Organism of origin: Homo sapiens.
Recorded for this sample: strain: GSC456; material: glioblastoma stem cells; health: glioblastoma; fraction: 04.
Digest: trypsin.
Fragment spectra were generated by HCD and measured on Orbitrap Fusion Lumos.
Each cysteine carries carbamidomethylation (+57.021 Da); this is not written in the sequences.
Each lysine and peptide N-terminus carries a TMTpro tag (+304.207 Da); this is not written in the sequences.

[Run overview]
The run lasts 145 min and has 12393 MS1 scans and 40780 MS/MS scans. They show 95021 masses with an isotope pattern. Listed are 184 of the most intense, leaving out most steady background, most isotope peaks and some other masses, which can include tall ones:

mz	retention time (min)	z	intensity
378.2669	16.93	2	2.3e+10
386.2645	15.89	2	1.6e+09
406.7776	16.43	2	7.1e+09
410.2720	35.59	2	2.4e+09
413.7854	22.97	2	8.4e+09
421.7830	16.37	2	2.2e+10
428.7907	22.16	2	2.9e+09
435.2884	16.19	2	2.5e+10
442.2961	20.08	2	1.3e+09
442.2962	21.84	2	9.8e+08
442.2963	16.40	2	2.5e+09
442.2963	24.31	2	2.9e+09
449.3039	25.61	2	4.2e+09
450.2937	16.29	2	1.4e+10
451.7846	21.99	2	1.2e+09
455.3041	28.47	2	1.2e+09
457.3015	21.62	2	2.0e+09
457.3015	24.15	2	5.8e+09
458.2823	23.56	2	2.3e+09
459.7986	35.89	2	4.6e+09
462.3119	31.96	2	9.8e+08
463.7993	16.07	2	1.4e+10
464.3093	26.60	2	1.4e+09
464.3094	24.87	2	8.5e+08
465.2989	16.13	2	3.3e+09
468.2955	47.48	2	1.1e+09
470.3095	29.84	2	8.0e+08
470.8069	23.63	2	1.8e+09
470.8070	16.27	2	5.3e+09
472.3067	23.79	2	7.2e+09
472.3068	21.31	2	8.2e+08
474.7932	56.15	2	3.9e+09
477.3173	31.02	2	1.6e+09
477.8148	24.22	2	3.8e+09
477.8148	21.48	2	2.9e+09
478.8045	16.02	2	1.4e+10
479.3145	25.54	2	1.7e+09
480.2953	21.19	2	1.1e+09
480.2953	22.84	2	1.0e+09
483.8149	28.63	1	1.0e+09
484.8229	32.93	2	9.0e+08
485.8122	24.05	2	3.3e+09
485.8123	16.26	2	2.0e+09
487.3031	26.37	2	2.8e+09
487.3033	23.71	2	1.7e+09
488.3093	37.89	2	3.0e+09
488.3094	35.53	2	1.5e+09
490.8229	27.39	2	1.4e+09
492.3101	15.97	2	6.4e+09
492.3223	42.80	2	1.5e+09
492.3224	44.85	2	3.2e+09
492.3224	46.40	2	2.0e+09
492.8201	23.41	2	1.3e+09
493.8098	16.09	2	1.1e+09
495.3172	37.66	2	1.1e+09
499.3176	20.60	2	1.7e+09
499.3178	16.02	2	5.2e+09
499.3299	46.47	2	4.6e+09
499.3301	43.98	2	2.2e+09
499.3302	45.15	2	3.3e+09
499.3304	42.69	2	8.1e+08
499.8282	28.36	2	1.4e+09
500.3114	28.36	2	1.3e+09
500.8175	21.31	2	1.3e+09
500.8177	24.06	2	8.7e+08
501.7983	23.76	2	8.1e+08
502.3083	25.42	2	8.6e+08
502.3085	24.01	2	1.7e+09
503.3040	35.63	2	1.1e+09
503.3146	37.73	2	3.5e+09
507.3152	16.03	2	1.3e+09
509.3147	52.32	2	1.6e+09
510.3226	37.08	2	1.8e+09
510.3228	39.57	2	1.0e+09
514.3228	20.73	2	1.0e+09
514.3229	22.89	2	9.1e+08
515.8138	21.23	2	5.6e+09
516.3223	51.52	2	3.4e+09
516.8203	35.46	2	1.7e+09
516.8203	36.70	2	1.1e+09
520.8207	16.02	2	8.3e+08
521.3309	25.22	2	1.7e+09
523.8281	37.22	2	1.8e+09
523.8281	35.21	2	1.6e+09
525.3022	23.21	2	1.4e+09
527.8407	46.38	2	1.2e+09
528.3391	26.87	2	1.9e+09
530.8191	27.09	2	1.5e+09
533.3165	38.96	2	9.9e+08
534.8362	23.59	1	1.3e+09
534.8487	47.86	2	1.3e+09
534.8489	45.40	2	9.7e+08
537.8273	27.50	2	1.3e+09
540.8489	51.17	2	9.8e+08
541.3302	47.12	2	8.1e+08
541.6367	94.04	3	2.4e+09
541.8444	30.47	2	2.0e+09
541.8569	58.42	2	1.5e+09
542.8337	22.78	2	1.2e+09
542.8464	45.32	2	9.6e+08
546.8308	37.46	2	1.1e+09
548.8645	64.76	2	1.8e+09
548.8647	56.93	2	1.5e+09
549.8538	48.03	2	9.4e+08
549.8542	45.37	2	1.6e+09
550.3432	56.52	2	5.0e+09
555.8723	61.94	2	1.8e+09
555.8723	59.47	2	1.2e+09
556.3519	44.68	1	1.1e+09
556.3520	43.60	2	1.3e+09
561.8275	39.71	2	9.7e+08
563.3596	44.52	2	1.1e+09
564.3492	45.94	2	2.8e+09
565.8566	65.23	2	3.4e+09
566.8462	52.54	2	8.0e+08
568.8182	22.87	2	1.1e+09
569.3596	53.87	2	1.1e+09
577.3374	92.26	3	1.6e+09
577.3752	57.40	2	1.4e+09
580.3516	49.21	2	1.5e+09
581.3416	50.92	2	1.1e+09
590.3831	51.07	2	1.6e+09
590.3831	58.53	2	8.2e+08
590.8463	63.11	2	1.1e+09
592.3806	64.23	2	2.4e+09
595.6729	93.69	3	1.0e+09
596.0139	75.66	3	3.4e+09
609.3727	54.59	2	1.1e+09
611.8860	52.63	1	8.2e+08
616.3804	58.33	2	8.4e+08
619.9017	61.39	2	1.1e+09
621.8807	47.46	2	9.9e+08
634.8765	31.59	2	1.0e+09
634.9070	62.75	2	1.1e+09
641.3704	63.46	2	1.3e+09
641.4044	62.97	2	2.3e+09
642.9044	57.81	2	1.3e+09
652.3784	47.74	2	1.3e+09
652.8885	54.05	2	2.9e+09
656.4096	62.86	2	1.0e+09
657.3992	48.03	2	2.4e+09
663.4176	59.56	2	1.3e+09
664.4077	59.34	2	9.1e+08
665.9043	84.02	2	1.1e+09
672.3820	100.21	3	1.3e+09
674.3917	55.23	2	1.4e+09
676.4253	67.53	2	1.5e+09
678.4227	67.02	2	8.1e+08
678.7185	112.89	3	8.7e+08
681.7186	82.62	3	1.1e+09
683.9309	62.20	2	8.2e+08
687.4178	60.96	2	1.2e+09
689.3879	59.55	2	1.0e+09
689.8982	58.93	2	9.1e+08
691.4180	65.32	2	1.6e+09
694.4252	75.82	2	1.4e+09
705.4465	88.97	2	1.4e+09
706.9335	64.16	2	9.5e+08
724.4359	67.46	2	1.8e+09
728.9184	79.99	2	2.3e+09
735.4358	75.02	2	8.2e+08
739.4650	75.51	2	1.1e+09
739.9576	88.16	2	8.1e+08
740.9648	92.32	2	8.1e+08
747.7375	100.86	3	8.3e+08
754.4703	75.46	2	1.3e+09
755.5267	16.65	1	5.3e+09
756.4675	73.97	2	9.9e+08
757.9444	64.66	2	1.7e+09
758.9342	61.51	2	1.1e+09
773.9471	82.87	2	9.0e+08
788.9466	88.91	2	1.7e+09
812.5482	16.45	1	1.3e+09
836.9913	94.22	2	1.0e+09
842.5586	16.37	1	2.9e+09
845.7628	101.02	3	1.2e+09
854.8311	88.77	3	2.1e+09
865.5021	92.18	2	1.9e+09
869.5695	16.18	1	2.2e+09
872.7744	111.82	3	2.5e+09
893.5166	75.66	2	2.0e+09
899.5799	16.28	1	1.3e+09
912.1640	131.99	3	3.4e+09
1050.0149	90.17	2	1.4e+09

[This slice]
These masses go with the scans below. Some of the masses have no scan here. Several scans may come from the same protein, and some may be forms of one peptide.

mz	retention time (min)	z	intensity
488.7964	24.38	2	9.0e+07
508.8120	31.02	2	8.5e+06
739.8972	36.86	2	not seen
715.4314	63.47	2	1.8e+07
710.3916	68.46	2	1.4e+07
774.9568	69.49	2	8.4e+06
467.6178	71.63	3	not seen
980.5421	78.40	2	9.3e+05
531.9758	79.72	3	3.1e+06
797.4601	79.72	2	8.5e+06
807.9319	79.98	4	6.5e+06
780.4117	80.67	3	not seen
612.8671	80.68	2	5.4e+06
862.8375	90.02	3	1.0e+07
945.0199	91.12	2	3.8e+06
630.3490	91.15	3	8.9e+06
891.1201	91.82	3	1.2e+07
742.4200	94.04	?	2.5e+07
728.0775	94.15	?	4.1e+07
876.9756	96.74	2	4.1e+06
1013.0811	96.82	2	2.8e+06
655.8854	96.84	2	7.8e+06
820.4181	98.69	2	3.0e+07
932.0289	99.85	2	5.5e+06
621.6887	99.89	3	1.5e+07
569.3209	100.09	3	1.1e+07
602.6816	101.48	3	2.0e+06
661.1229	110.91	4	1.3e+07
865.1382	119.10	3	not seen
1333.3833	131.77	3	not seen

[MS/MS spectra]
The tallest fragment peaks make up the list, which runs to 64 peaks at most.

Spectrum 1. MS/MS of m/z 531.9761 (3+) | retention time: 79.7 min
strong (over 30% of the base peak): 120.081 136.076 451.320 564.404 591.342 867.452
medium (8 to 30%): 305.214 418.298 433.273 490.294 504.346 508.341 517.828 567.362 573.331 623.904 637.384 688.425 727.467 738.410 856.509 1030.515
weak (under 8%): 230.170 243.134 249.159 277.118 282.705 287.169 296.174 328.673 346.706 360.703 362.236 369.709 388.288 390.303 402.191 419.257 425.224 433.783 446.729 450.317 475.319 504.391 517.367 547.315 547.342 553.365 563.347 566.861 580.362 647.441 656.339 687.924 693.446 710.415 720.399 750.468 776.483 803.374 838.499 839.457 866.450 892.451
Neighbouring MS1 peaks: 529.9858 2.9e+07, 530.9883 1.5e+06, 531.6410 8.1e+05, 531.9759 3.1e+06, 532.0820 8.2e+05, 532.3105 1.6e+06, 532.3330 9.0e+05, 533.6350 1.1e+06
Best match: GQTFEYLK
Match confidence: confident
Peak identities: 120.081 is imm(F), 136.076 is imm(Y), 277.118 is internal FE, 282.705 is y2^2, 305.214 is intact tag, 362.236 is b1, 451.320 is y1, 490.294 is b2, 563.347 is a3, 564.404 is y2, 573.331 is b3-18, 591.342 is b3, 710.415 is a4, 720.399 is b4-18, 727.467 is y3, 738.410 is b4, 838.499 is y4-18, 839.457 is a5, 856.509 is y4, 867.452 is b5, 1030.515 is b6

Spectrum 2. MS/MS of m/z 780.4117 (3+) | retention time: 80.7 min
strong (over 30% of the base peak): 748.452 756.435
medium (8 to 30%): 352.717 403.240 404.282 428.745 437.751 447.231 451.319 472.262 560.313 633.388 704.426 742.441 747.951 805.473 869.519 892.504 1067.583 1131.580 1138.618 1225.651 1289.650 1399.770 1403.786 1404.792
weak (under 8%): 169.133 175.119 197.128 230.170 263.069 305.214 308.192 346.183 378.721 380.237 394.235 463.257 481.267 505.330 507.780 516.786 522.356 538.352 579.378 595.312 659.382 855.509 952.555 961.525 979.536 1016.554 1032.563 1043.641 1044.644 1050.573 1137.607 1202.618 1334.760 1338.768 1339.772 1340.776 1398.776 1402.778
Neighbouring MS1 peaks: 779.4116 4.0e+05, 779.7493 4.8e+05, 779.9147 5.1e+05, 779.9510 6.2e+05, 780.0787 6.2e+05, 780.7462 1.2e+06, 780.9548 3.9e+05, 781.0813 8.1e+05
Best match: VTQATSSASADM[+15.9949]LPVITGNR
Match confidence: confident
Peak identities: 169.133 is internal PV-28, 175.119 is y1, 197.128 is internal PV, 263.069 is internal DM[+15.9949], 305.214 is intact tag, 346.183 is y3, 378.721 is y7^2, 404.282 is b1, 447.231 is y4, 505.330 is b2, 560.313 is y5, 633.388 is b3, 659.382 is y6, 704.426 is b4, 756.435 is y7, 805.473 is b5, 869.519 is y8, 892.504 is b6, 952.555 is y9-64, 961.525 is b7-18, 979.536 is b7, 1016.554 is y9, 1032.563 is b8-18, 1050.573 is b8, 1067.583 is y10-64, 1131.580 is y10, 1137.607 is b9, 1138.618 is y11-64, 1202.618 is y11, 1225.651 is y12-64, 1289.650 is y12

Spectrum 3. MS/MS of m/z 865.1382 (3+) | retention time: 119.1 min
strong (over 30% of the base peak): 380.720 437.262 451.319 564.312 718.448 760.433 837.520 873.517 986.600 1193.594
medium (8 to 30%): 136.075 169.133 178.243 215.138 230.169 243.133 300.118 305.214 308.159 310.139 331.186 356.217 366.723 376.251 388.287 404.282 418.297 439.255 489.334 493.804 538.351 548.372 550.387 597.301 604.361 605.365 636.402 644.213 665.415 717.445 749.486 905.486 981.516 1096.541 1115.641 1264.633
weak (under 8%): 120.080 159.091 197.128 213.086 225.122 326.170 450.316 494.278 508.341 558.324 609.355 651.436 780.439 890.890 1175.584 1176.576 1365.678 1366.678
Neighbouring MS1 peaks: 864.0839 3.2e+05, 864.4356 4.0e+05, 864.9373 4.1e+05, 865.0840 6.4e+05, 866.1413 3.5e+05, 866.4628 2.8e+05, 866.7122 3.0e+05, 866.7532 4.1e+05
Best match: VCPVLIELTAPDSNDDVK
Match confidence: confident
Peak identities: 169.133 is internal PV-28, 197.128 is internal PV, 213.086 is internal PD, 215.138 is internal LT, 225.122 is internal IE-18, 243.133 is internal IE, 300.118 is internal PDS, 305.214 is intact tag, 356.217 is internal LIE, 404.282 is b1, 451.319 is y1, 550.387 is y2, 564.312 is b2, 597.301 is y8^2, 644.213 is internal PDSNDD, 665.415 is y3, 760.433 is b4, 780.439 is y4, 873.517 is b5, 981.516 is y6, 986.600 is b6, 1096.541 is y7, 1115.641 is b7, 1175.584 is y8-18, 1176.576 is y8-17, 1193.594 is y8, 1264.633 is y9, 1365.678 is y10, 1366.678 is y10 isotope

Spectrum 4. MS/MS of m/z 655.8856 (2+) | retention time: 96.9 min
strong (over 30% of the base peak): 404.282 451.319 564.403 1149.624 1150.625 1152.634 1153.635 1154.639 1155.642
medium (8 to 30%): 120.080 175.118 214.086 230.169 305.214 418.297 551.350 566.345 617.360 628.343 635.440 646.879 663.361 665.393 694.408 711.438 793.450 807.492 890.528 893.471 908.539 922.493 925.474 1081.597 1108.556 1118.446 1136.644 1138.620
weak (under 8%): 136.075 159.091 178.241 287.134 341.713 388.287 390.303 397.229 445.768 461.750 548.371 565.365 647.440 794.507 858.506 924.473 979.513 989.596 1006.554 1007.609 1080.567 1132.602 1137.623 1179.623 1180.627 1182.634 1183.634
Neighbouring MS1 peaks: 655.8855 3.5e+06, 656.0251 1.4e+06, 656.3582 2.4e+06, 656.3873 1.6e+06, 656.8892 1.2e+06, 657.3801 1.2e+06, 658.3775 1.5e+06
Best match: LFELTVER
Match confidence: confident
Peak identities: 120.080 is imm(F), 175.118 is y1, 287.134 is y2-17, 305.214 is intact tag, 390.303 is a1, 418.297 is b1, 565.365 is b2, 617.360 is y5, 646.879 is parent-18^2, 694.408 is b3, 807.492 is b4, 890.528 is b5-18, 893.471 is y7, 908.539 is b5, 989.596 is b6-18, 1007.609 is b6, 1136.644 is b7

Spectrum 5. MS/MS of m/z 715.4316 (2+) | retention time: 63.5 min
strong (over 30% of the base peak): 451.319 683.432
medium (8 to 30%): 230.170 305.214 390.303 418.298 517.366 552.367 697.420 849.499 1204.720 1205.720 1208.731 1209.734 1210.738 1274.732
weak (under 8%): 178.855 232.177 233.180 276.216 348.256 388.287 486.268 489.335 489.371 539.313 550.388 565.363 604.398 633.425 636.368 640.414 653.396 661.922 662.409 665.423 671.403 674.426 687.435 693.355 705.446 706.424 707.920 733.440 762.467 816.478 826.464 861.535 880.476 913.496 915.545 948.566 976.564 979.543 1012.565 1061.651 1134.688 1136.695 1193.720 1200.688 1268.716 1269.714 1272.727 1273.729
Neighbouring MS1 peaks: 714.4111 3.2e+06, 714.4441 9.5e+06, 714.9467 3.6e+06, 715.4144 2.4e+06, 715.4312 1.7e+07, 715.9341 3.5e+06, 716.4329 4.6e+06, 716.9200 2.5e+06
Best match: LVSEM[+15.9949]VK
Match confidence: confident
Peak identities: 305.214 is intact tag, 390.303 is a1, 418.298 is b1, 451.319 is y1, 489.371 is a2, 517.366 is b2, 550.388 is y2, 604.398 is b3, 633.425 is y3-64, 683.432 is parent-64^2, 697.420 is y3, 705.446 is a4, 706.424 is parent-18^2, 733.440 is b4, 762.467 is y4-64, 816.478 is b5-64, 826.464 is y4, 849.499 is y5-64, 880.476 is b5, 913.496 is y5, 915.545 is b6-64, 948.566 is y6-64, 979.543 is b6, 1012.565 is y6

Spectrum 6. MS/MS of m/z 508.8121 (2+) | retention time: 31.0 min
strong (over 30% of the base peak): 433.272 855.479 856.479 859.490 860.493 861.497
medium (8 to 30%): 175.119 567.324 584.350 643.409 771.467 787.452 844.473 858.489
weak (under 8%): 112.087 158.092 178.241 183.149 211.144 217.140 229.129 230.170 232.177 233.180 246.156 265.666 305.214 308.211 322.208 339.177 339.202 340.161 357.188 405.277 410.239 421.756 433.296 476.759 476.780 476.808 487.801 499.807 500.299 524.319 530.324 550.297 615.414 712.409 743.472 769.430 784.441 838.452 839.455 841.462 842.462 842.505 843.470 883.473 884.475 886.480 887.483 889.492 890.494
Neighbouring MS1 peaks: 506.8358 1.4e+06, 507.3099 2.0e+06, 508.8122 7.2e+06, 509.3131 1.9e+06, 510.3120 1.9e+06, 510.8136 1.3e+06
Best match: AGPLQAR
Match confidence: fairly confident
Peak identities: 112.087 is imm(R-17), 158.092 is y1-17, 175.119 is y1, 229.129 is y2-17, 246.156 is y2, 305.214 is intact tag, 339.202 is internal PLQ, 357.188 is y3-17, 405.277 is a2, 410.239 is internal PLQA, 433.272 is b2, 499.807 is parent-18^2, 500.299 is parent-17^2, 530.324 is b3, 567.324 is y5-17, 584.350 is y5, 615.414 is a4, 643.409 is b4, 743.472 is a5, 771.467 is b5, 842.505 is b6

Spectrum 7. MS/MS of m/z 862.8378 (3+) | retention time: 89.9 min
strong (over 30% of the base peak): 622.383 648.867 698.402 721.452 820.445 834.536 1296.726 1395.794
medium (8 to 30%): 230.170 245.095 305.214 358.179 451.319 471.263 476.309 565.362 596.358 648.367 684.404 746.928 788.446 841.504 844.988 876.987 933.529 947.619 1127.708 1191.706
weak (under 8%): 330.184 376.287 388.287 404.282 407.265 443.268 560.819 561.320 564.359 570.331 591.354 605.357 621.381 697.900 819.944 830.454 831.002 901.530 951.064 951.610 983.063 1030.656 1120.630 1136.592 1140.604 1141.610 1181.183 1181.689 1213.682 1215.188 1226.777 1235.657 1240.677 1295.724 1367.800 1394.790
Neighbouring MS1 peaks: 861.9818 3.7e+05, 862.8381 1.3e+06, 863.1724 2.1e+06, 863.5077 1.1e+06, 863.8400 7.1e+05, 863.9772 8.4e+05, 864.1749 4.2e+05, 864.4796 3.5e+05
Best match: VKDTEDVPM[+15.9949]ILVGNK
Match confidence: confident
Peak identities: 245.095 is internal PM[+15.9949], 305.214 is intact tag, 358.179 is internal PM[+15.9949]I, 376.287 is a1, 404.282 is b1, 451.319 is y1, 471.263 is internal PM[+15.9949]IL, 476.309 is b3^2, 564.359 is y8-64^2, 565.362 is y2, 570.331 is internal PM[+15.9949]ILV, 591.354 is b5^2, 596.358 is y8^2, 605.357 is y3-17, 622.383 is y3, 648.867 is b6^2, 698.402 is b7^2, 721.452 is y4, 746.928 is b8^2, 820.445 is b9^2, 834.536 is y5, 841.504 is parent-64^3, 876.987 is b10^2, 933.529 is b11^2, 947.619 is y6, 951.610 is b3, 983.063 is b12^2, 1030.656 is y7-64, 1127.708 is y8-64, 1191.706 is y8, 1226.777 is y9-64, 1296.726 is b6, 1367.800 is a7, 1395.794 is b7

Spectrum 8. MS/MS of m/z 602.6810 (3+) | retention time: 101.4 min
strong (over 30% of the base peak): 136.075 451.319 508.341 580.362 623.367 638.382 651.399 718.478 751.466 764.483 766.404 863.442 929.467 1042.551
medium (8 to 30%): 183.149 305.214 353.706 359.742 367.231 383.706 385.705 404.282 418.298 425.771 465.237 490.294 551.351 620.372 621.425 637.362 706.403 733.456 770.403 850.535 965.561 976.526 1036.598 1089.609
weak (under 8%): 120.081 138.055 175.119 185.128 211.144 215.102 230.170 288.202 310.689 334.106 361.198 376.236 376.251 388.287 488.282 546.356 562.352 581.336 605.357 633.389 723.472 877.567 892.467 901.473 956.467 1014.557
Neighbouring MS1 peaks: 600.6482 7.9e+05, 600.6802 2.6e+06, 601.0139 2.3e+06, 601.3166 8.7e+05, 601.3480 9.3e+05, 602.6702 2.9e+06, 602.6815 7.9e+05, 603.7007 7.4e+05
Best match: ANFEYIIAEK
Match confidence: confident
Peak identities: 120.081 is imm(F), 136.075 is imm(Y), 185.128 is internal IA, 305.214 is intact tag, 376.251 is b1, 451.319 is y1, 490.294 is b2, 562.352 is y2-18, 580.362 is y2, 633.389 is y3-18, 637.362 is b3, 651.399 is y3, 764.483 is y4, 766.404 is b4, 877.567 is y5, 901.473 is a5, 929.467 is b5, 1014.557 is a6, 1042.551 is b6

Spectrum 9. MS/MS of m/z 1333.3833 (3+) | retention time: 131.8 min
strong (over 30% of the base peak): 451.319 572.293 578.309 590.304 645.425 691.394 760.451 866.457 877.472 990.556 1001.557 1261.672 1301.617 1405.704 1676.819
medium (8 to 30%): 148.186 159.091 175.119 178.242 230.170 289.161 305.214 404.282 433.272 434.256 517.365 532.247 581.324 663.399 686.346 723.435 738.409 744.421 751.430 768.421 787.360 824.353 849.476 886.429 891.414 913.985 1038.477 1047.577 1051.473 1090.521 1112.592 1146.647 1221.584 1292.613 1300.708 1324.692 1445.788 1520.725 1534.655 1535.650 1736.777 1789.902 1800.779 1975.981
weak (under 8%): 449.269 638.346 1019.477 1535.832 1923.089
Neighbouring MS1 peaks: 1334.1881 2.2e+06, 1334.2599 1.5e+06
Best match: VLQPPPEQENVQYAGLDFEAILLQPGSPPDK
Match confidence: fairly confident
Peak identities: 305.214 is intact tag, 404.282 is b1, 451.319 is y1, 517.365 is b2, 645.425 is b3, 663.399 is y3, 760.451 is y4, 1001.557 is y7, 1112.592 is y8-17, 1535.832 is b11

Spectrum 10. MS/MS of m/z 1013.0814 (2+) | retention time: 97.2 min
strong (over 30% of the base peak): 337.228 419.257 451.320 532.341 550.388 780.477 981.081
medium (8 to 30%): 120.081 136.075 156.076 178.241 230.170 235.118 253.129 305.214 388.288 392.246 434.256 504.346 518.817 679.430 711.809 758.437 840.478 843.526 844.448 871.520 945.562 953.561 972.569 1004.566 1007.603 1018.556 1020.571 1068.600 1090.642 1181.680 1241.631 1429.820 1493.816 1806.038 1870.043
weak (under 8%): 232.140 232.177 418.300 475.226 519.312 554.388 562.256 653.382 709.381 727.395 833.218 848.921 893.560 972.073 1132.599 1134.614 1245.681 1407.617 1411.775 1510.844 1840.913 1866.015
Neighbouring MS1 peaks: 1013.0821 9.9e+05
Best match: NLPEIM[+15.9949]NITEVK
Match confidence: confident
Peak identities: 305.214 is intact tag, 419.257 is b1, 451.320 is y1, 504.346 is a2, 532.341 is b2, 550.388 is y2, 679.430 is y3, 758.437 is b4, 780.477 is y4, 843.526 is a5, 871.520 is b5, 893.560 is y5, 981.081 is parent-64^2, 1004.566 is parent-17^2, 1007.603 is y6, 1018.556 is b6, 1068.600 is b7-64, 1090.642 is y7-64, 1132.599 is b7, 1181.680 is b8-64, 1245.681 is b8, 1411.775 is b10-64, 1429.820 is y10-64, 1493.816 is y10, 1510.844 is b11-64

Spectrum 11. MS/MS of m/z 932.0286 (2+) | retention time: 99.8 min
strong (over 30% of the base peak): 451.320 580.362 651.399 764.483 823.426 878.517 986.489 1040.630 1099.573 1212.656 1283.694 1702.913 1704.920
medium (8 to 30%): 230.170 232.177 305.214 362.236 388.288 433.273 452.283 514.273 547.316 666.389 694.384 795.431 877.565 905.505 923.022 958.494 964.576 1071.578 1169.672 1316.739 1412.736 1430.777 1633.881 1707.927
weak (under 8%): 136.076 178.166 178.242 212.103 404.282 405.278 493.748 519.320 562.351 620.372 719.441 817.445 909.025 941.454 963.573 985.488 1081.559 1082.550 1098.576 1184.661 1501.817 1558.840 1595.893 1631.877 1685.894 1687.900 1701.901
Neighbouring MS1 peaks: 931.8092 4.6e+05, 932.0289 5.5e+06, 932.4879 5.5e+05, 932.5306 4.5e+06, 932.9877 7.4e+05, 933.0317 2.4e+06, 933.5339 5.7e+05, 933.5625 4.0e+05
Relative to scan 8, this peptide measures about 57.02 Da heavier. Recurring here: scan 8's y1, y2, y3, y4 and y5. Moved by the same mass: that scan's b1 to 433.273 (b2 here), b2 to 547.316 (b3 here), b3 to 694.384 (b4 here), b4 to 823.426 (b5 here), b5 to 986.489 (b6 here).
Best match: GANFEYIIAEK
Match confidence: confident
Peak identities: 136.076 is imm(Y), 305.214 is intact tag, 362.236 is b1, 405.278 is a2, 433.273 is b2, 451.320 is y1, 519.320 is a3, 547.316 is b3, 562.351 is y2-18, 580.362 is y2, 651.399 is y3, 666.389 is a4, 694.384 is b4, 764.483 is y4, 795.431 is a5, 823.426 is b5, 877.565 is y5, 923.022 is parent-18^2, 958.494 is a6, 986.489 is b6, 1040.630 is y6, 1071.578 is a7, 1081.559 is b7-18, 1082.550 is b7-17, 1099.573 is b7, 1169.672 is y7, 1184.661 is a8, 1212.656 is b8, 1283.694 is b9, 1316.739 is y8, 1412.736 is b10, 1430.777 is y9, 1501.817 is y10

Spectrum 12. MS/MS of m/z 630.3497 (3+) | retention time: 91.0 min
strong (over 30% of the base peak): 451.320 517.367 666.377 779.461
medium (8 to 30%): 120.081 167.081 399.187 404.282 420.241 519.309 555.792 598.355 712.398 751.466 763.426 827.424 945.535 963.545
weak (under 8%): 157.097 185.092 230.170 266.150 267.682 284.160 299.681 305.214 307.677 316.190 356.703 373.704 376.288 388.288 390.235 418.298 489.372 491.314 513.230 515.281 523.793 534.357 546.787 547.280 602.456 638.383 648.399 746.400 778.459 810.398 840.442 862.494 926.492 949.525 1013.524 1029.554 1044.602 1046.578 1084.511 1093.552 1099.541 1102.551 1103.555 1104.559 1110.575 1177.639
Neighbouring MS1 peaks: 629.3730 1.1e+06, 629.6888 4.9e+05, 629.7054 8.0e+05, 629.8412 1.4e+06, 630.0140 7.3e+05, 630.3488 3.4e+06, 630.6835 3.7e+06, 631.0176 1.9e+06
Best match: DVFLPSVDNM[+15.9949]K
Match confidence: confident
Peak identities: 120.081 is imm(F), 157.097 is internal PS-28, 167.081 is internal PS-18, 185.092 is internal PS, 266.150 is internal PSV-18, 267.682 is y2-64^2, 284.160 is internal PSV, 299.681 is y2^2, 305.214 is intact tag, 356.703 is y3^2, 399.187 is internal PSVD, 420.241 is b1, 451.320 is y1, 491.314 is a2, 513.230 is internal PSVDN, 519.309 is b2, 523.793 is y7-64^2, 534.357 is y2-64, 546.787 is y7-18^2, 547.280 is y7-17^2, 555.792 is y7^2, 598.355 is y2, 638.383 is a3, 648.399 is y3-64, 666.377 is b3, 712.398 is y3, 751.466 is a4, 763.426 is y4-64, 779.461 is b4, 810.398 is y4-17, 827.424 is y4, 862.494 is y5-64, 926.492 is y5, 945.535 is b6-18, 949.525 is y6-64, 963.545 is b6, 1013.524 is y6, 1044.602 is b7-18, 1046.578 is y7-64, 1093.552 is y7-17, 1110.575 is y7, 1177.639 is b8

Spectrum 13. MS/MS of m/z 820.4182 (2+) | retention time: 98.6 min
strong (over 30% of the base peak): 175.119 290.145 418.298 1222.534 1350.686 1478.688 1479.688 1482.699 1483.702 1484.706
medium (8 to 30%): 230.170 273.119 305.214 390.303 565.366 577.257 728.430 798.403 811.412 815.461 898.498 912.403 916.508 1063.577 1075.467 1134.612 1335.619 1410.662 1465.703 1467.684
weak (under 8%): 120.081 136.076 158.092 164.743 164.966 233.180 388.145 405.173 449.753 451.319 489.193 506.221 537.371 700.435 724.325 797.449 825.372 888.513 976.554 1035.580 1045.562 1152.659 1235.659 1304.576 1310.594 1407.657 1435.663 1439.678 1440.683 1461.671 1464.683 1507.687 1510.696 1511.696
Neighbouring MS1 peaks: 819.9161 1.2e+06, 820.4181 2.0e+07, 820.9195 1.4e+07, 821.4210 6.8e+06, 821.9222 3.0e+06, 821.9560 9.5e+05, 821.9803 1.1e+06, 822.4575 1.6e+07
Best match: LFYSTFATDDR
Match confidence: confident
Peak identities: 120.081 is imm(F), 136.076 is imm(Y), 158.092 is y1-17, 175.119 is y1, 273.119 is y2-17, 290.145 is y2, 305.214 is intact tag, 388.145 is y3-17, 390.303 is a1, 405.173 is y3, 418.298 is b1, 489.193 is y4-17, 506.221 is y4, 537.371 is a2, 565.366 is b2, 577.257 is y5, 700.435 is a3, 724.325 is y6, 728.430 is b3, 797.449 is b4-18, 811.412 is parent-18^2, 815.461 is b4, 825.372 is y7, 888.513 is a5, 898.498 is b5-18, 912.403 is y8, 916.508 is b5, 1035.580 is a6, 1045.562 is b6-18, 1063.577 is b6, 1075.467 is y9, 1134.612 is b7, 1222.534 is y10, 1235.659 is b8, 1350.686 is b9, 1465.703 is b10

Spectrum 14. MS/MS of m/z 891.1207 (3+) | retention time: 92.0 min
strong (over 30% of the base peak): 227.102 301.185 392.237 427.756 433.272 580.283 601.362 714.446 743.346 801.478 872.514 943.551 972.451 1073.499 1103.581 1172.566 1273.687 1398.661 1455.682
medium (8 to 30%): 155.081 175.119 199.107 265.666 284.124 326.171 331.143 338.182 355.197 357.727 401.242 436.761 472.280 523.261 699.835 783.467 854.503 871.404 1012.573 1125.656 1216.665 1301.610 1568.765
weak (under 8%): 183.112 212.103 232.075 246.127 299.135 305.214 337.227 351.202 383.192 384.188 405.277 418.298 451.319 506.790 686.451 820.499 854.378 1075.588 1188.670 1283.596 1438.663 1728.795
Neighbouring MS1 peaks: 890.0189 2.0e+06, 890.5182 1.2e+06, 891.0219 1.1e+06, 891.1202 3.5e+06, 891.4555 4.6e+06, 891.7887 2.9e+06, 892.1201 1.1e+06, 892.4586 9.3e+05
Best match: QPALSAACLGPEVTTQYGGQYR
Match confidence: confident
Peak identities: 155.081 is internal GP, 175.119 is y1, 199.107 is internal PE-28, 227.102 is internal PE, 232.075 is internal AC, 284.124 is internal GPE, 305.214 is intact tag, 326.171 is internal PEV, 331.143 is internal CLG, 338.182 is y2, 383.192 is internal GPEV, 405.277 is a1, 433.272 is b1, 523.261 is y4, 580.283 is y5, 601.362 is b3, 686.451 is a4, 699.835 is y12^2, 714.446 is b4, 743.346 is y6, 783.467 is b5-18, 801.478 is b5, 854.378 is y7-17, 854.503 is b6-18, 871.404 is y7, 872.514 is b6, 943.551 is b7, 972.451 is y8, 1073.499 is y9, 1075.588 is a8, 1103.581 is b8, 1172.566 is y10, 1188.670 is a9, 1216.665 is b9, 1273.687 is b10, 1283.596 is y11-18, 1301.610 is y11, 1398.661 is y12, 1438.663 is y13-17, 1455.682 is y13, 1568.765 is y14, 1728.795 is y15

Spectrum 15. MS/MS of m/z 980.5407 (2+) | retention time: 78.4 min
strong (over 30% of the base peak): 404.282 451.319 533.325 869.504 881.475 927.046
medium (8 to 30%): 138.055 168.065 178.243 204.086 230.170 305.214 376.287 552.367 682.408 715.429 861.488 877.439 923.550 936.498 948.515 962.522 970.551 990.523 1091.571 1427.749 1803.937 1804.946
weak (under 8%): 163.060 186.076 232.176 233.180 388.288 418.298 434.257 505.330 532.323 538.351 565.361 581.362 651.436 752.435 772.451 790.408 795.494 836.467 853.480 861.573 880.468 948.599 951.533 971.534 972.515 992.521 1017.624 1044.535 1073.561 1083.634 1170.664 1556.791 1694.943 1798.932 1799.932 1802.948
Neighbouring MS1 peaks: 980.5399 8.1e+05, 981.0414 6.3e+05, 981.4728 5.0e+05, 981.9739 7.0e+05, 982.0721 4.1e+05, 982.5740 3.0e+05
Best match: VEPCSLTPGYTK
Match confidence: confident
Peak identities: 305.214 is intact tag, 376.287 is a1, 404.282 is b1, 451.319 is y1, 505.330 is a2, 533.325 is b2, 552.367 is y2, 715.429 is y3, 772.451 is y4, 790.408 is b4, 869.504 is y5, 877.439 is b5, 962.522 is a6, 970.551 is y6, 971.534 is parent-18^2, 972.515 is b6-18, 990.523 is b6, 1073.561 is b7-18, 1083.634 is y7, 1091.571 is b7, 1170.664 is y8, 1427.749 is y10, 1556.791 is y11

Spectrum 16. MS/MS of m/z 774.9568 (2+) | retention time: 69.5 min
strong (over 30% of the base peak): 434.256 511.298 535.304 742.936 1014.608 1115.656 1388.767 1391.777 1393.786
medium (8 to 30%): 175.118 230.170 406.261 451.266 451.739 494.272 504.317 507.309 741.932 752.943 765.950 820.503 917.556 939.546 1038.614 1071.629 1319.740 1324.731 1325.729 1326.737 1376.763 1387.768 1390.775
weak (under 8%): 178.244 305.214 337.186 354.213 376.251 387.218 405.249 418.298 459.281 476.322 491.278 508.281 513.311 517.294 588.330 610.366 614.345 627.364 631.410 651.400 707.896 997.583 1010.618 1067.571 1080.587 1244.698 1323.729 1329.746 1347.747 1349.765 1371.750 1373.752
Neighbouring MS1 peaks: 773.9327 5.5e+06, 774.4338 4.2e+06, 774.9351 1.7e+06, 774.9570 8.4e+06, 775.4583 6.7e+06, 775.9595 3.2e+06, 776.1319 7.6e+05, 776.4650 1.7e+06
Best match: ETPPPLVPPAAR
Match confidence: confident
Peak identities: 175.118 is y1, 305.214 is intact tag, 337.186 is internal PPAA, 405.249 is internal PPPL, 406.261 is a1, 434.256 is b1, 459.281 is y9^2, 494.272 is y5-17, 504.317 is internal PPPLV, 507.309 is a2, 511.298 is y5, 517.294 is b2-18, 535.304 is b2, 610.366 is y6, 614.345 is b3-18, 765.950 is parent-18^2, 820.503 is y8, 917.556 is y9, 939.546 is b6, 997.583 is y10-17, 1010.618 is a7, 1014.608 is y10, 1038.614 is b7, 1115.656 is y11

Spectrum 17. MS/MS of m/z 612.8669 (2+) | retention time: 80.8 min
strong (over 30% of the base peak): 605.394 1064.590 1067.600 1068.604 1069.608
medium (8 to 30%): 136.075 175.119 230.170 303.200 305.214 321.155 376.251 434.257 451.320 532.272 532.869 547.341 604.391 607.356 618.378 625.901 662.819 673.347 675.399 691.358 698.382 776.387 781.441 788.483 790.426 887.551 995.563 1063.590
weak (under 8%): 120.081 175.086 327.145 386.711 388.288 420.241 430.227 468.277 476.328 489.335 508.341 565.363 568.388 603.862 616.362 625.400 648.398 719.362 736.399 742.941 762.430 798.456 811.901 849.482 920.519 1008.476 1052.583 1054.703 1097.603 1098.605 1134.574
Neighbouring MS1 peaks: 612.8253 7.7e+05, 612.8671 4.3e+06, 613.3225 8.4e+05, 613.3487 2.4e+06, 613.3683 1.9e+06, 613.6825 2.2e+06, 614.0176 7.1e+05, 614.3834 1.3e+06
Best match: ALEGLVYR
Match confidence: confident
Peak identities: 136.075 is imm(Y), 175.119 is y1, 305.214 is intact tag, 321.155 is y2-17, 376.251 is b1, 489.335 is b2, 603.862 is parent-18^2, 607.356 is y5, 618.378 is b3, 675.399 is b4, 736.399 is y6, 788.483 is b5, 849.482 is y7, 887.551 is b6

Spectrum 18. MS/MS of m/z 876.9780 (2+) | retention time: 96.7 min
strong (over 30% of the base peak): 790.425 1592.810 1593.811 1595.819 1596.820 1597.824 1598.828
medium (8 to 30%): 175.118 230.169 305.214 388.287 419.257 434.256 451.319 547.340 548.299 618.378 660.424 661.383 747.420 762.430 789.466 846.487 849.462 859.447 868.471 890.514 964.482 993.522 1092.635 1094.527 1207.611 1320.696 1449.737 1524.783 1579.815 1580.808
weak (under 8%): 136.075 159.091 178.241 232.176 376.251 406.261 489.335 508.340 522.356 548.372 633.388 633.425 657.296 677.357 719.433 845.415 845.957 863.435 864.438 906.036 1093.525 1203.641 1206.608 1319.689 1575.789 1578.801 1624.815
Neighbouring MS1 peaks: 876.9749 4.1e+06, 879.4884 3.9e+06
Best match: ELLETWGSSSAIR
Match confidence: confident
Peak identities: 159.091 is imm(W), 175.118 is y1, 305.214 is intact tag, 406.261 is a1, 434.256 is b1, 547.340 is b2, 660.424 is b3, 677.357 is y7, 789.466 is b4, 863.435 is y8, 864.438 is y8 isotope, 890.514 is b5, 964.482 is y9, 1093.525 is y10, 1206.608 is y11, 1319.689 is y12

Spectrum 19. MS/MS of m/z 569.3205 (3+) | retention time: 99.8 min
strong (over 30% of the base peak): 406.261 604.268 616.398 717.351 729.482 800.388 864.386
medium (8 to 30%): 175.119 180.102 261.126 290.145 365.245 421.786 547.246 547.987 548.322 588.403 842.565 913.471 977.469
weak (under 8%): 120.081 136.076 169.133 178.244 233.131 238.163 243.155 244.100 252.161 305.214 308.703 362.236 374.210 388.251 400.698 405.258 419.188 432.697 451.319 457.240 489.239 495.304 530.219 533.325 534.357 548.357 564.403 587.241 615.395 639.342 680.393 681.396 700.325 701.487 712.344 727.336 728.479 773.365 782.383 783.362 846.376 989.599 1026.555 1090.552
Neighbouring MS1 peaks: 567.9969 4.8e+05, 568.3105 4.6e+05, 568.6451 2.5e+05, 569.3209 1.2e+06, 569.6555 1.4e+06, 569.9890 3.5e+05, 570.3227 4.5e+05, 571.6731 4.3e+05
Best match: TPLLLM[+15.9949]LGQEDR
Match confidence: confident
Peak identities: 175.119 is y1, 233.131 is internal LM[+15.9949]-28, 261.126 is internal LM[+15.9949], 290.145 is y2, 305.214 is intact tag, 374.210 is internal LLM[+15.9949], 400.698 is y7-64^2, 406.261 is b1, 419.188 is y3, 432.697 is y7^2, 457.240 is y8-64^2, 489.239 is y8^2, 530.219 is y4-17, 547.246 is y4, 547.987 is parent-64^3, 548.322 is parent-64^3 isotope, 587.241 is y5-17, 588.403 is a3, 604.268 is y5, 616.398 is b3, 700.325 is y6-17, 701.487 is a4, 717.351 is y6, 729.482 is b4, 800.388 is y7-64, 842.565 is b5, 846.376 is y7-18, 864.386 is y7, 913.471 is y8-64, 977.469 is y8, 989.599 is b6, 1026.555 is y9-64, 1090.552 is y9

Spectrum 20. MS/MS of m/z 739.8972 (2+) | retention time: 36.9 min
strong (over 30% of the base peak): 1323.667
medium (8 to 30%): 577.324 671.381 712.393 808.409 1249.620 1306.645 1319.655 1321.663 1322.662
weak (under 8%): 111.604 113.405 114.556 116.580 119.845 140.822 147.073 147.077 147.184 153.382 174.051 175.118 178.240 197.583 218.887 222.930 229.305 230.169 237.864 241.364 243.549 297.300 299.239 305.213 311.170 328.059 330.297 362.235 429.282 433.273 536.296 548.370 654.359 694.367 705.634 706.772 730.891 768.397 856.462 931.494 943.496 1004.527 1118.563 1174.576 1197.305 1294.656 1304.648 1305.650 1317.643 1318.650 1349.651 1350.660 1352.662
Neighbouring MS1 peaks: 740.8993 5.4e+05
Best match: GSSSANPVNSVR
Match confidence: confident
Peak identities: 175.118 is y1, 305.213 is intact tag, 362.235 is b1, 536.296 is b3, 654.359 is y6-17, 671.381 is y6, 694.367 is b5, 730.891 is parent-18^2, 768.397 is y7-17, 808.409 is b6, 856.462 is y8, 943.496 is y9, 1004.527 is b8, 1118.563 is b9

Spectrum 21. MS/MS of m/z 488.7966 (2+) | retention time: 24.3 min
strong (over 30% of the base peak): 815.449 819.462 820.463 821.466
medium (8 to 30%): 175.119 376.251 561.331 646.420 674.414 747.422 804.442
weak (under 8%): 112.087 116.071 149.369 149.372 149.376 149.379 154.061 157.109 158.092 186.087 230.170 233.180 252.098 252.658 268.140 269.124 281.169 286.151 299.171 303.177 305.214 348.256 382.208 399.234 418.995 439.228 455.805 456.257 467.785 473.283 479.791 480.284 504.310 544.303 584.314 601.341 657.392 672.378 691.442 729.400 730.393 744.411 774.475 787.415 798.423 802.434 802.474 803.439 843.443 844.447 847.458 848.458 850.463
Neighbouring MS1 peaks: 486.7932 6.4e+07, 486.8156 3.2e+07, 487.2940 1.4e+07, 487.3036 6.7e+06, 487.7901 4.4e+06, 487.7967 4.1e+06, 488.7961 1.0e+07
Best match: GAAGLQR
Match confidence: doubtful
Next best: AGAGLQR (doubtful)
Peak identities, taking the likeliest candidate: 112.087 is imm(R-17), 157.109 is y1-18, 158.092 is y1-17, 175.119 is y1, 286.151 is y2-17, 303.177 is y2, 305.214 is intact tag, 399.234 is y3-17, 456.257 is y4-17, 473.283 is y4, 479.791 is parent-18^2, 480.284 is parent-17^2, 504.310 is b3, 561.331 is b4, 646.420 is a5, 674.414 is b5, 774.475 is a6, 802.474 is b6

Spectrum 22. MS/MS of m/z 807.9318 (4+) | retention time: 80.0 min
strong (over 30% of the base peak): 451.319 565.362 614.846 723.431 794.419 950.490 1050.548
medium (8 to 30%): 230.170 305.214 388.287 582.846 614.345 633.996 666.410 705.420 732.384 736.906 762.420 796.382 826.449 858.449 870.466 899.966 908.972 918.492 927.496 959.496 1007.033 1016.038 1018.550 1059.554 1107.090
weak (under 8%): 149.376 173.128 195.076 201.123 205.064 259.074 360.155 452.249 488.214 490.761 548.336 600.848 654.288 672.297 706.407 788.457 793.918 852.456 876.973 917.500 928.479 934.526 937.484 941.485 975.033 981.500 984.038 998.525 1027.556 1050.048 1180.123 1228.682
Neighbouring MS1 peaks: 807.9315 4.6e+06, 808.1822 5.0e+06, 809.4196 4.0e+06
Best match: M[+15.9949]QTDKPFDQTTISLQM[+15.9949]GTNK
Match confidence: confident
Peak identities: 173.128 is internal IS-28, 201.123 is internal IS, 205.064 is internal M[+15.9949]G, 305.214 is intact tag, 360.155 is internal PFD, 451.319 is y1, 452.249 is b1, 488.214 is internal PFDQ, 490.761 is y6-18^2, 548.336 is y2-17, 565.362 is y2, 614.846 is b5^2, 666.410 is y3, 705.420 is y4-18, 706.407 is y4-17, 723.431 is y4, 732.384 is b4-64, 736.906 is b7^2, 794.419 is b8^2, 796.382 is b4, 852.456 is y5-18, 858.449 is b9^2, 870.466 is y5, 899.966 is b10-18^2, 908.972 is b10^2, 934.526 is y6-64, 950.490 is b11-18^2, 959.496 is b11^2, 981.500 is y6-17, 998.525 is y6, 1007.033 is b12-18^2, 1016.038 is b12^2, 1050.548 is b13-18^2, 1059.554 is b13^2, 1107.090 is b14-18^2, 1180.123 is b15^2, 1228.682 is b5

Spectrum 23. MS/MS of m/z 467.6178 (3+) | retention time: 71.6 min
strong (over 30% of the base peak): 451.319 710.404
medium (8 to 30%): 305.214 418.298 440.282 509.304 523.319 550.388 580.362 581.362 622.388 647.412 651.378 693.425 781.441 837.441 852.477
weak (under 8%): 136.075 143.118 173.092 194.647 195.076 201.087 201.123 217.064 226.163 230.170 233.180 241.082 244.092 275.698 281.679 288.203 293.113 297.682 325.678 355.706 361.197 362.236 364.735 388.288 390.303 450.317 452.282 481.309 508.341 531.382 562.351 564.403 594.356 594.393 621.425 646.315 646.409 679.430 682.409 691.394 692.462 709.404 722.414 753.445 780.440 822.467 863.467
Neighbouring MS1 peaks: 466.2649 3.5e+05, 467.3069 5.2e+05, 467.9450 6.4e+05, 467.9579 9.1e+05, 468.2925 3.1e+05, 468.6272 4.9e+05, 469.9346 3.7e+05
Best match: FAAGADIK
Match confidence: confident
Peak identities: 226.163 is y1^2, 244.092 is internal GAD, 305.214 is intact tag, 451.319 is y1, 452.282 is b1, 523.319 is b2, 564.403 is y2, 594.356 is b3, 651.378 is b4, 679.430 is y3, 722.414 is b5, 837.441 is b6

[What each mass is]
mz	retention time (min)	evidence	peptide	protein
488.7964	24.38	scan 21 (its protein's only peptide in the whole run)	GAAGLQR (only a guess)	PASK, if the peptide is right (rests on one peptide)
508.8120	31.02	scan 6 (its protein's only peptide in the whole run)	AGPLQAR	DEFA4 (rests on one peptide)
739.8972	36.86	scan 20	GSSSANPVNSVR	KIF2C
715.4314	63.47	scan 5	LVSEM[+15.9949]VK	PPP4R1
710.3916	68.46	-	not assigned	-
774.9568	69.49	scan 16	ETPPPLVPPAAR	WDR77
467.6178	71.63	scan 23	FAAGADIK	ECHS1
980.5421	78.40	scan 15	VEPCSLTPGYTK	ELP4
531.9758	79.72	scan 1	GQTFEYLK	LMAN2L
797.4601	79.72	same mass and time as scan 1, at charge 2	GQTFEYLK	LMAN2L
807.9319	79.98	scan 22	M[+15.9949]QTDKPFDQTTISLQM[+15.9949]GTNK	CNN3
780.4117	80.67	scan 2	VTQATSSASADM[+15.9949]LPVITGNR	INPP4A
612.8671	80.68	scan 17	ALEGLVYR	TELO2
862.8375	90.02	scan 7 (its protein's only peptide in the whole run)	VKDTEDVPM[+15.9949]ILVGNK	RAP1A (rests on one peptide)
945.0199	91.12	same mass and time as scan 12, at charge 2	DVFLPSVDNM[+15.9949]K	LMAN2L
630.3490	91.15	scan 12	DVFLPSVDNM[+15.9949]K	LMAN2L
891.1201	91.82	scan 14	QPALSAACLGPEVTTQYGGQYR	APEH
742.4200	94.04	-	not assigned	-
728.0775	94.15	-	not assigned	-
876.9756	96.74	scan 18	ELLETWGSSSAIR	TELO2
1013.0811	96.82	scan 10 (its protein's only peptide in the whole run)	NLPEIM[+15.9949]NITEVK	TPRKB (rests on one peptide)
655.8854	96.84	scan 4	LFELTVER	LMAN2L
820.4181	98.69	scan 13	LFYSTFATDDR	ECHS1
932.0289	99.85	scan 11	GANFEYIIAEK	ECHS1
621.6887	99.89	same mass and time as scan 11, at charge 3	GANFEYIIAEK	ECHS1
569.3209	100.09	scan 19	TPLLLM[+15.9949]LGQEDR	APEH
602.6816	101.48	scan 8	ANFEYIIAEK	ECHS1
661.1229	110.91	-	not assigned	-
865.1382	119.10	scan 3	VCPVLIELTAPDSNDDVK	PPP4R1
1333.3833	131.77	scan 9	VLQPPPEQENVQYAGLDFEAILLQPGSPPDK	APEH

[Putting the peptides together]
- Scans 1, 4 and 12: 3 peptides of VIP36-like protein (LMAN2L, Q9H0V9). These scans cover residues 45-52, 271-278 and 288-298 of its 348 residues.
- Scans 3 and 5: 2 peptides of Serine/threonine-protein phosphatase 4 regulatory subunit 1 (PPP4R1, Q8TF05). These scans cover residues 173-190 and 804-810 of its 950 residues.
- Scans 8, 11, 13 and 23: 4 peptides of Enoyl-CoA hydratase, mitochondrial (ECHS1, P30084). These scans cover residues 30-40, 94-101 and 262-272 of its 290 residues.
- Scans 9, 14 and 19: 3 peptides of Acylamino-acid-releasing enzyme (APEH, P13798). These scans cover residues 23-44, 467-497 and 665-676 of its 732 residues.
- Scans 17 and 18: 2 peptides of Telomere length regulation protein TEL2 homolog (TELO2, Q9Y4R8). These scans cover residues 338-350 and 537-544 of its 837 residues.